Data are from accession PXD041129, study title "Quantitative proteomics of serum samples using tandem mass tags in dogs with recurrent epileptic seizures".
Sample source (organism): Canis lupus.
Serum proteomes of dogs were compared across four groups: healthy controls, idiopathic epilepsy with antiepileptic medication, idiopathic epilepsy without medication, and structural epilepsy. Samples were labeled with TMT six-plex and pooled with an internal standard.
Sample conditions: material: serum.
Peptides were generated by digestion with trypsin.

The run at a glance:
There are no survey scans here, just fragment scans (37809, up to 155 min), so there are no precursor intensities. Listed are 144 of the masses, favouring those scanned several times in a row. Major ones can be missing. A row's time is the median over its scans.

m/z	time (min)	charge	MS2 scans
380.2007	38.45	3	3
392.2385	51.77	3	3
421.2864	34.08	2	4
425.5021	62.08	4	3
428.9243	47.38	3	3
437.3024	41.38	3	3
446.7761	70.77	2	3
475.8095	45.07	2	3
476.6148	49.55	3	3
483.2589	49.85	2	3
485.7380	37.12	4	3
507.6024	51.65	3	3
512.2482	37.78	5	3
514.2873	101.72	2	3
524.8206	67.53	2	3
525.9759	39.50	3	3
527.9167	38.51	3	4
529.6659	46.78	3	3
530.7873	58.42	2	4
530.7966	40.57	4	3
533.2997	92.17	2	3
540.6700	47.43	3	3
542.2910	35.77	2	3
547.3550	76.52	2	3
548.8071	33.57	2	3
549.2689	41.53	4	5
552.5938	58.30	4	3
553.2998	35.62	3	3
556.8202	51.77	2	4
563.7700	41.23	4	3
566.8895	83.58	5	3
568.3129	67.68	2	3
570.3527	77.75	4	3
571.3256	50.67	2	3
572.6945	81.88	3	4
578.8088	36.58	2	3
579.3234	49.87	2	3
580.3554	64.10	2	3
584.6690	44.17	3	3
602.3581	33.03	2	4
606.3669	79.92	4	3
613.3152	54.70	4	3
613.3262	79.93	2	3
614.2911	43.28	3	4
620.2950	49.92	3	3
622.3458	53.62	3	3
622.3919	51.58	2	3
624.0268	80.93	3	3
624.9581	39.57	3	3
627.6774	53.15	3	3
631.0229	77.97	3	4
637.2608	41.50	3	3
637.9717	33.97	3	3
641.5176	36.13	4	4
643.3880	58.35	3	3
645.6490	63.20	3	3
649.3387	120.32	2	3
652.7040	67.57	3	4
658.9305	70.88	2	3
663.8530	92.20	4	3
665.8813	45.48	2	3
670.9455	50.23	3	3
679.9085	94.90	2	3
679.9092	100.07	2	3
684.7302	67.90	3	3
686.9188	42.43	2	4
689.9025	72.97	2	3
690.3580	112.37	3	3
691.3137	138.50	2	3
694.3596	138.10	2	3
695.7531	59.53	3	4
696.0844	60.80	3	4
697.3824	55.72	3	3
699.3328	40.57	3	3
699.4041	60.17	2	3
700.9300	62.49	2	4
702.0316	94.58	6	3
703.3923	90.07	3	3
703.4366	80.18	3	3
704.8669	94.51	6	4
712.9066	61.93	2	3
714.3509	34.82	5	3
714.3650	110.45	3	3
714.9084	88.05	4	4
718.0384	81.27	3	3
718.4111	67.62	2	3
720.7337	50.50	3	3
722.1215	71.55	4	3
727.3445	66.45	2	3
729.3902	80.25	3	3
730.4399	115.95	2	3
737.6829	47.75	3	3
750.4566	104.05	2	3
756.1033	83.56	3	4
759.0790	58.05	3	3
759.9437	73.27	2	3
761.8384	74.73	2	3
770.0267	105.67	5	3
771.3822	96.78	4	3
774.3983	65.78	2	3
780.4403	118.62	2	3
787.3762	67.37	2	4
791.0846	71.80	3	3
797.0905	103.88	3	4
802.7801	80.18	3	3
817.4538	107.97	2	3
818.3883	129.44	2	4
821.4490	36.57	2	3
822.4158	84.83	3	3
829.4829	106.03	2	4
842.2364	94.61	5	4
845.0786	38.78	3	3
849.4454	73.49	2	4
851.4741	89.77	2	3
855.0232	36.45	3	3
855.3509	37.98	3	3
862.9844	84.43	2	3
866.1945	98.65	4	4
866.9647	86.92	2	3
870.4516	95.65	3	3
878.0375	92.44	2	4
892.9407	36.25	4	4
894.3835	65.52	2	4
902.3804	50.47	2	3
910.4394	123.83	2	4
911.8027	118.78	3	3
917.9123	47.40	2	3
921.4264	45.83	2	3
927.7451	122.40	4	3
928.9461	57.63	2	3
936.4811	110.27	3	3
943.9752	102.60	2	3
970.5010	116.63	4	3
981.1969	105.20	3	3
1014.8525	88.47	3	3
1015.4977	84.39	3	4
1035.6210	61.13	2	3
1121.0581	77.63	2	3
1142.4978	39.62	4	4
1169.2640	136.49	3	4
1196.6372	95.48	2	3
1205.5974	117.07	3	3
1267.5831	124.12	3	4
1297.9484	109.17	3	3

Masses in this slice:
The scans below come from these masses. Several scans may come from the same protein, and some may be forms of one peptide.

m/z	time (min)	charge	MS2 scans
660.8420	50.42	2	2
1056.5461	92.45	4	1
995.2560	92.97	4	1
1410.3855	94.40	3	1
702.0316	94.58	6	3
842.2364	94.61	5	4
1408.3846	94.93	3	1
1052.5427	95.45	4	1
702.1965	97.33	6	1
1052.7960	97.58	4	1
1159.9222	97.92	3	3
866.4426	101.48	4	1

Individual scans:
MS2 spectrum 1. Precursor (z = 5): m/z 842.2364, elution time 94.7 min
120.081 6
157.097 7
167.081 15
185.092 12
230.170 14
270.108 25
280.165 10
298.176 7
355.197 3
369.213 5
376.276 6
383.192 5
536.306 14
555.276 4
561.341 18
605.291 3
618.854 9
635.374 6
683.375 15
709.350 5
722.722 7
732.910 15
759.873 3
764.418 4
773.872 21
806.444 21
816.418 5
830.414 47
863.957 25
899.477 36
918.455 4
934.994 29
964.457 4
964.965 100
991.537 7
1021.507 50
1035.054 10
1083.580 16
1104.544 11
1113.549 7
Peak assignments: 120.081: Imm-F | 157.097: internal PS-CO | 167.081: internal PS-H2O | 185.092: internal PS | 230.170: whole tag | 270.108: internal PGD | 280.165: internal LPS-H2O | 298.176: internal LPS | 369.213: internal PSLA | 376.276: y1 | 383.192: internal LPGD | 536.306: y2 | 555.276: internal PSLAAD | 561.341: y5(2+) | 605.291: b3 | 618.854: y6(2+) | 635.374: y3 | 683.375: y7(2+) | 709.350: b10(2+) | 722.722: y15(3+) | 732.910: y8(2+) | 764.418: y4 | 773.872: b11(2+) | 806.444: y9(2+) | 830.414: b12(2+) | 863.957: y10(2+) | 899.477: y11(2+) | 918.455: b6 | 934.994: y12(2+) | 964.965: b15(2+) | 991.537: y13(2+) | 1021.507: b16(2+) | 1035.054: y14(2+) | 1083.580: y15(2+) | 1104.544: b18-H2O(2+) | 1113.549: b18(2+)
What it could be:
  [+229.1629]-SQC[+57.0215]LAEVERDELPGDLPSLAADFVEDK[+229.1629]EVC[+57.0215]K[+229.1629] (prob. 99%)

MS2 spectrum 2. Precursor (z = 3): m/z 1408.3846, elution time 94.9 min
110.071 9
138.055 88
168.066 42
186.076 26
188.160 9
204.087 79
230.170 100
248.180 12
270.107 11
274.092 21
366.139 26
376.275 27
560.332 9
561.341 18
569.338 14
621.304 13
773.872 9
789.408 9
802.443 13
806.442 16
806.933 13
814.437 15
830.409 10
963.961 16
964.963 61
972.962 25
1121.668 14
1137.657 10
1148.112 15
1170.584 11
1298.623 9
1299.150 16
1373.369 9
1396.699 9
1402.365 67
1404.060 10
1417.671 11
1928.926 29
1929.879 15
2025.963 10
Peak assignments: 230.170: whole tag | 270.107: internal PGD | 376.275: y1 | 561.341: y5(2+) | 773.872: b11(2+) | 789.408: b5 | 806.442: y9(2+) | 830.409: b12(2+) | 964.963: b15(2+) | 1121.668: y5 | 1148.112: y16(2+) | 1402.365: precursor-H2O(3+) | 1417.671: b10 | 1928.926: b15
What it could be:
  [+229.1629]-SQC[+57.0215]LAEVERDELPGDLP[+15.9949]SLAADFVEDK[+229.1629]EVC[+57.0215]K[+229.1629] (prob. 25%)
  anything else (prob. 75%)

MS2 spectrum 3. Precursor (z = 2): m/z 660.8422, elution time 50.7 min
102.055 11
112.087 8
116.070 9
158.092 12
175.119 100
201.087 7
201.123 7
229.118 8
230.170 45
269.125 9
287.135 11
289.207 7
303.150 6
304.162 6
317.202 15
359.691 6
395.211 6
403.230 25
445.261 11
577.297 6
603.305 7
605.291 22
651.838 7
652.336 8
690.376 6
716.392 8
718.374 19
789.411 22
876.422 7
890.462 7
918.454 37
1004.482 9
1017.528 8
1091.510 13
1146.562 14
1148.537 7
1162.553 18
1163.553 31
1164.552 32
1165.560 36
Peak assignments: 102.055: Imm-E | 112.087: Imm-R-NH3 | 158.092: y1-NH3 | 175.119: y1 | 201.087: internal AE | 201.123: internal EV-CO | 229.118: internal EV | 230.170: whole tag | 287.135: y2-NH3 | 289.207: a1 | 304.162: y2 | 317.202: b1 | 403.230: y3 | 445.261: b2 | 577.297: a3 | 603.305: y5 | 605.291: b3 | 651.838: precursor-H2O(2+) | 652.336: precursor-H2O(2+) isotope | 690.376: a4 | 716.392: y6 | 718.374: b4 | 789.411: b5 | 876.422: y7 | 890.462: a6 | 918.454: b6 | 1004.482: y8 | 1017.528: b7 | 1146.562: b8
What it could be:
  [+229.1629]-SQC[+57.0215]LAEVER (prob. 99%)

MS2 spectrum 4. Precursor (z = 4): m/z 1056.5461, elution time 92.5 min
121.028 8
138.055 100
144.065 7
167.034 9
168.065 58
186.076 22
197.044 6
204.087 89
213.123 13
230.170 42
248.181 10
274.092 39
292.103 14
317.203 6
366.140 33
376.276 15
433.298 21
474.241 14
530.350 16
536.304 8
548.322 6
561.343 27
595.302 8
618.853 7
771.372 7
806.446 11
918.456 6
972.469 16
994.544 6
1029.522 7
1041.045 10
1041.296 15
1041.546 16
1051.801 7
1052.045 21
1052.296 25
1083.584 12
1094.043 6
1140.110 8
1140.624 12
Peak assignments: 230.170: whole tag | 317.203: b1 | 376.276: y1 | 536.304: y2 | 561.343: y5(2+) | 618.853: y6(2+) | 806.446: y9(2+) | 918.456: b6 | 1029.522: b16(2+) | 1052.045: precursor-H2O(4+) | 1052.296: precursor-NH3(4+) | 1083.584: y15(2+) | 1140.110: y16(2+)
What it could be:
  [+229.1629]-SQC[+57.0215]LAEVERDELP[+15.9949]GDLPSLAADFVEDK[+229.1629]EVC[+57.0215]K[+229.1629] (prob. 35%)
  anything else (prob. 65%)

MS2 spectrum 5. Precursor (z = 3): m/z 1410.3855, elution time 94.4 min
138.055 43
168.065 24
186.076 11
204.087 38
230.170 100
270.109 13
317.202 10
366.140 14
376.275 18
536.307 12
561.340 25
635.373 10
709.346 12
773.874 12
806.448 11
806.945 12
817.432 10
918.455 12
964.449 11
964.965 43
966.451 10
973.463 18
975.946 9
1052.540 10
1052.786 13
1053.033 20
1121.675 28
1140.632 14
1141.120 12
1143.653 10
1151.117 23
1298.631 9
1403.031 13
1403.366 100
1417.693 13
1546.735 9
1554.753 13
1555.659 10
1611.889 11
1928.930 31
Peak assignments: 230.170: whole tag | 270.109: internal PGD | 317.202: b1 | 376.275: y1 | 536.307: y2 | 561.340: y5(2+) | 635.373: y3 | 709.346: b10(2+) | 773.874: b11(2+) | 806.448: y9(2+) | 806.945: y9(2+) isotope | 918.455: b6 | 964.965: b15(2+) | 1121.675: y5 | 1151.117: y16(2+) | 1417.693: b10 | 1546.735: b11 | 1554.753: b26(2+) | 1611.889: y9 | 1928.930: b15
What it could be:
  [+229.1629]-SQC[+57.0215]LAEVERDELPGDLPSLAADFVEDK[+229.1629]EVC[+57.0215]K[+229.1629] + a sodium ion in place of a proton (+21.982 Da) (site open) (prob. 40%)
  anything else (prob. 60%)

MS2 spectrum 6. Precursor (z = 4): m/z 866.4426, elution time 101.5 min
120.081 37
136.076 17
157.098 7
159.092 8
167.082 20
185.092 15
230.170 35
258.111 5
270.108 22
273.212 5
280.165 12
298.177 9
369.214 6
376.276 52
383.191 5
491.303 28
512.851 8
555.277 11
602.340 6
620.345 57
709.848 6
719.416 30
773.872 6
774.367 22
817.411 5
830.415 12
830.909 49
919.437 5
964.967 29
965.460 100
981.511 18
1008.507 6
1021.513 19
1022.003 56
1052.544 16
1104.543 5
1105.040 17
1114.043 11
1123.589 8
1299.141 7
Peak assignments: 120.081: Imm-F | 157.098: internal PS-CO | 167.082: internal PS-H2O | 185.092: internal PS | 230.170: whole tag | 258.111: internal AAD | 270.108: internal PGD | 280.165: internal LPS-H2O | 298.177: internal LPS | 369.214: internal PSLA | 376.276: y1 | 383.191: internal LPGD | 491.303: y2 | 555.277: internal PSLAAD | 602.340: y3-H2O | 620.345: y3 | 709.848: b10(2+) | 719.416: y4 | 774.367: b11(2+) | 830.909: b12(2+) | 919.437: b6 | 965.460: b15(2+) | 981.511: y6 | 1022.003: b16(2+) | 1052.544: y7 | 1105.040: b18-H2O(2+) | 1114.043: b18(2+) | 1123.589: y8 | 1299.141: b22(2+)
What it could be:
  [+229.1629]-SQ[+0.9840]C[+57.0215]LAEVERDELPGDLPSLAADFVEDK[+229.1629] (prob. 90%)

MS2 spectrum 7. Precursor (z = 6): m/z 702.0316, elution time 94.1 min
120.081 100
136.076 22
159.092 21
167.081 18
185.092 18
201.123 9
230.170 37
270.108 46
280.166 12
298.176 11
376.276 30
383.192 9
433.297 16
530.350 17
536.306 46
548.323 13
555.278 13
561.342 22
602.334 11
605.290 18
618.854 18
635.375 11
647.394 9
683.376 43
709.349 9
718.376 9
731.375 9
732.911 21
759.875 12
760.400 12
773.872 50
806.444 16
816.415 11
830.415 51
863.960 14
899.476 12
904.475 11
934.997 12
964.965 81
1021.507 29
Same neutral mass as scan 1, in a different charge state. The peaks in common include that scan's y5(2+), y6(2+), y7(2+), y8(2+), y9(2+), y10(2+), y11(2+) and y12(2+).
Peak assignments: 120.081: Imm-F | 167.081: internal PS-H2O | 185.092: internal PS | 201.123: internal SL | 230.170: whole tag | 270.108: internal PGD | 280.166: internal LPS-H2O | 298.176: internal LPS | 376.276: y1 | 383.192: internal LPGD | 536.306: y2 | 555.278: internal PSLAAD | 561.342: y5(2+) | 602.334: internal EDK[+229.1629] | 605.290: b3 | 618.854: y6(2+) | 635.375: y3 | 683.376: y7(2+) | 709.349: b10(2+) | 718.376: b4 | 731.375: internal EDK[+229.1629]E | 732.911: y8(2+) | 773.872: b11(2+) | 806.444: y9(2+) | 830.415: b12(2+) | 863.960: y10(2+) | 899.476: y11(2+) | 934.997: y12(2+) | 964.965: b15(2+) | 1021.507: b16(2+)
What it could be:
  [+229.1629]-SQC[+57.0215]LAEVERDELPGDLPSLAADFVEDK[+229.1629]EVC[+57.0215]K[+229.1629] (prob. 99%)

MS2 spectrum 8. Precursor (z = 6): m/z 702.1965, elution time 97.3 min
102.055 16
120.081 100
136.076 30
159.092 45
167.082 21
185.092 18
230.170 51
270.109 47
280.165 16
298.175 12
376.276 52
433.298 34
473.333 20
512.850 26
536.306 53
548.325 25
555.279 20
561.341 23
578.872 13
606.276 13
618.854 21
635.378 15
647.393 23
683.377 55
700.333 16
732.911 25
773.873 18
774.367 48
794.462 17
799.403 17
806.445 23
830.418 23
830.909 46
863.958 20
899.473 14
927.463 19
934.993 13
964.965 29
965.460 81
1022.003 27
Relative to scan 7, this peptide measures about 0.99 Da heavier. Recurring here: that scan's y5(2+), y6(2+), y7(2+), y8(2+), y9(2+), y10(2+), y11(2+) and y12(2+). Moved by the same mass, divided by the ion's charge: that scan's b3 to 606.276, b11(2+) to 774.367, b12(2+) to 830.909, b15(2+) to 965.460, b16(2+) to 1022.003.
Peak assignments: 102.055: Imm-E | 120.081: Imm-F | 167.082: internal PS-H2O | 185.092: internal PS | 230.170: whole tag | 270.109: internal PGD | 280.165: internal LPS-H2O | 298.175: internal LPS | 376.276: y1 | 536.306: y2 | 555.279: internal PSLAAD | 561.341: y5(2+) | 606.276: b3 | 618.854: y6(2+) | 635.378: y3 | 683.377: y7(2+) | 732.911: y8(2+) | 774.367: b11(2+) | 806.445: y9(2+) | 830.909: b12(2+) | 863.958: y10(2+) | 899.473: y11(2+) | 934.993: y12(2+) | 965.460: b15(2+) | 1022.003: b16(2+)
What it could be:
  [+229.1629]-SQ[+0.9840]C[+57.0215]LAEVERDELPGDLPSLAADFVEDK[+229.1629]EVC[+57.0215]K[+229.1629] (prob. 95%)

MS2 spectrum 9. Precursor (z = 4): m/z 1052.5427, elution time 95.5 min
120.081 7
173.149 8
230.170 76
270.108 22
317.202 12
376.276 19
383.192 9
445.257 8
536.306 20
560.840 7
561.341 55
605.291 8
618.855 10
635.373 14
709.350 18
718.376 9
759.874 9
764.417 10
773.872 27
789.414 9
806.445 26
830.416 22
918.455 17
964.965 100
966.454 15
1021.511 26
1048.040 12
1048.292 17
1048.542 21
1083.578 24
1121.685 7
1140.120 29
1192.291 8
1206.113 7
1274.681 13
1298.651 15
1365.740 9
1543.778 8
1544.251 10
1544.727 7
The same neutral mass as scan 1, at another charge. Shared peaks include scan 1's y1, y2, y3, y4, y5(2+), y6(2+), y9(2+) and y15(2+).
Peak assignments: 120.081: Imm-F | 230.170: whole tag | 270.108: internal PGD | 317.202: b1 | 376.276: y1 | 383.192: internal LPGD | 445.257: b2 | 536.306: y2 | 561.341: y5(2+) | 605.291: b3 | 618.855: y6(2+) | 635.373: y3 | 709.350: b10(2+) | 718.376: b4 | 764.417: y4 | 773.872: b11(2+) | 789.414: b5 | 806.445: y9(2+) | 830.416: b12(2+) | 918.455: b6 | 964.965: b15(2+) | 1021.511: b16(2+) | 1048.040: precursor-H2O(4+) | 1048.292: precursor-NH3(4+) | 1048.542: precursor-NH3(4+) isotope | 1083.578: y15(2+) | 1121.685: y5 | 1140.120: y16(2+) | 1274.681: y19(2+) | 1298.651: b22(2+) | 1365.740: y7
What it could be:
  [+229.1629]-SQC[+57.0215]LAEVERDELPGDLPSLAADFVEDK[+229.1629]EVC[+57.0215]K[+229.1629] (prob. 99%)

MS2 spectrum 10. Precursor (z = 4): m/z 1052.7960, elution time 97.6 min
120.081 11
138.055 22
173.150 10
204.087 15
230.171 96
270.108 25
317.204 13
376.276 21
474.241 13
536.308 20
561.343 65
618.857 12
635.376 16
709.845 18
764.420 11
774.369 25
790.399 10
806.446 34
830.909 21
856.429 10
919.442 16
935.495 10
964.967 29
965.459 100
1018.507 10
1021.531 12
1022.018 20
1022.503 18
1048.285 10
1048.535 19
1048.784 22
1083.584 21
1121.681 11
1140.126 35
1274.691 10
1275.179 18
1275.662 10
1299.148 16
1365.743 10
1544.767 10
The same neutral mass as scan 8, at another charge and at about the same time. The peaks in common include scan 8's b12(2+), b15(2+), y1, y2, y3, y5(2+), y6(2+) and y9(2+).
Peak assignments: 120.081: Imm-F | 230.171: whole tag | 270.108: internal PGD | 317.204: b1 | 376.276: y1 | 536.308: y2 | 561.343: y5(2+) | 618.857: y6(2+) | 635.376: y3 | 709.845: b10(2+) | 764.420: y4 | 774.369: b11(2+) | 790.399: b5 | 806.446: y9(2+) | 830.909: b12(2+) | 919.442: b6 | 965.459: b15(2+) | 1018.507: b7 | 1048.285: precursor-H2O(4+) | 1048.535: precursor-NH3(4+) | 1048.784: precursor-NH3(4+) isotope | 1083.584: y15(2+) | 1121.681: y5 | 1140.126: y16(2+) | 1299.148: b22(2+) | 1365.743: y7
What it could be:
  [+229.1629]-SQ[+0.9840]C[+57.0215]LAEVERDELPGDLPSLAADFVEDK[+229.1629]EVC[+57.0215]K[+229.1629] (prob. 85%)
  anything else (prob. 15%)

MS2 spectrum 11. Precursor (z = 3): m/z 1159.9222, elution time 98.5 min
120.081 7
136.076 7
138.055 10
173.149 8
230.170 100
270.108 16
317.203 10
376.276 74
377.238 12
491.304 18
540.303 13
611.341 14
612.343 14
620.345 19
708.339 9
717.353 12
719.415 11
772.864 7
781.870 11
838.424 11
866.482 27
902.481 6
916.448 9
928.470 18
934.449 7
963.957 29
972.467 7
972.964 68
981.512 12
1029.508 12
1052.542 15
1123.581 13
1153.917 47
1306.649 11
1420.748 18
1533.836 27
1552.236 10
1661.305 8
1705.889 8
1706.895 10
Peak assignments: none
What it could be: no reliable match

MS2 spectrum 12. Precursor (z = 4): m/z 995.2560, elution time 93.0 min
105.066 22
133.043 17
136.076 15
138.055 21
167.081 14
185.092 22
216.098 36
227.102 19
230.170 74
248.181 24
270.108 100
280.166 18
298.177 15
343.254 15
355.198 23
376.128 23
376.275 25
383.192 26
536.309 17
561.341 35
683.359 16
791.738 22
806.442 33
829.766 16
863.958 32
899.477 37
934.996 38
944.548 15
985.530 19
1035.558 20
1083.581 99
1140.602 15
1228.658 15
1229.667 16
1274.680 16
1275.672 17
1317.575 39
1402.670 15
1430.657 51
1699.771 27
Compared with scan 9, the neutral mass is about 229.15 Da lighter. Recurring here: scan 9's y1, y2, y5(2+), y9(2+), y15(2+) and y19(2+).
Peak assignments: 133.043: Imm-C(cam) | 167.081: internal PS-H2O | 185.092: internal PS | 216.098: b2 | 230.170: whole tag | 270.108: internal PGD | 280.166: internal LPS-H2O | 298.177: internal LPS | 376.128: b3 | 376.275: y1 | 383.192: internal LPGD | 536.309: y2 | 561.341: y5(2+) | 806.442: y9(2+) | 863.958: y10(2+) | 899.477: y11(2+) | 934.996: y12(2+) | 1083.581: y15(2+) | 1274.680: y19(2+) | 1317.575: b11 | 1402.670: a12 | 1430.657: b12 | 1699.771: b15
What it could be:
  SQC[+57.0215]LAEVERDELPGDLPSLAADFVEDK[+229.1629]EVC[+57.0215]K[+229.1629] (prob. 90%)

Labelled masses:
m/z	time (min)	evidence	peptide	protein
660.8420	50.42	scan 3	[+229.1629]-SQC[+57.0215]LAEVER	ALB
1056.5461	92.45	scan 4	[+229.1629]-SQC[+57.0215]LAEVERDELP[+15.9949]GDLPSLAADFVEDK[+229.1629]EVC[+57.0215]K[+229.1629] (only a guess)	ALB, if the peptide is right
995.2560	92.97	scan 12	SQC[+57.0215]LAEVERDELPGDLPSLAADFVEDK[+229.1629]EVC[+57.0215]K[+229.1629]	ALB
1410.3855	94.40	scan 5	[+229.1629]-SQC[+57.0215]LAEVERDELPGDLPSLAADFVEDK[+229.1629]EVC[+57.0215]K[+229.1629] with a sodium ion in place of a proton (+21.982 Da); the site is not settled (only a guess)	ALB, if the peptide is right
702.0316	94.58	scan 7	[+229.1629]-SQC[+57.0215]LAEVERDELPGDLPSLAADFVEDK[+229.1629]EVC[+57.0215]K[+229.1629]	ALB
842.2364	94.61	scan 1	[+229.1629]-SQC[+57.0215]LAEVERDELPGDLPSLAADFVEDK[+229.1629]EVC[+57.0215]K[+229.1629]	ALB
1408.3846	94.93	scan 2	[+229.1629]-SQC[+57.0215]LAEVERDELPGDLP[+15.9949]SLAADFVEDK[+229.1629]EVC[+57.0215]K[+229.1629] (only a guess)	ALB, if the peptide is right
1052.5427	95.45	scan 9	[+229.1629]-SQC[+57.0215]LAEVERDELPGDLPSLAADFVEDK[+229.1629]EVC[+57.0215]K[+229.1629]	ALB
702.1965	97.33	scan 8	[+229.1629]-SQ[+0.9840]C[+57.0215]LAEVERDELPGDLPSLAADFVEDK[+229.1629]EVC[+57.0215]K[+229.1629]	ALB
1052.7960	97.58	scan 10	[+229.1629]-SQ[+0.9840]C[+57.0215]LAEVERDELPGDLPSLAADFVEDK[+229.1629]EVC[+57.0215]K[+229.1629]	ALB
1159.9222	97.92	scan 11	unlabelled	-
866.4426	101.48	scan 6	[+229.1629]-SQ[+0.9840]C[+57.0215]LAEVERDELPGDLPSLAADFVEDK[+229.1629]	ALB

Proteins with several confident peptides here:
- Scans 1, 3, 6, 7, 8, 9, 10 and 12: 3 peptides of Albumin (ALB, P49822). These scans cover residues 311-341 of its 608 residues. Scans 2, 4 and 5 may belong here too.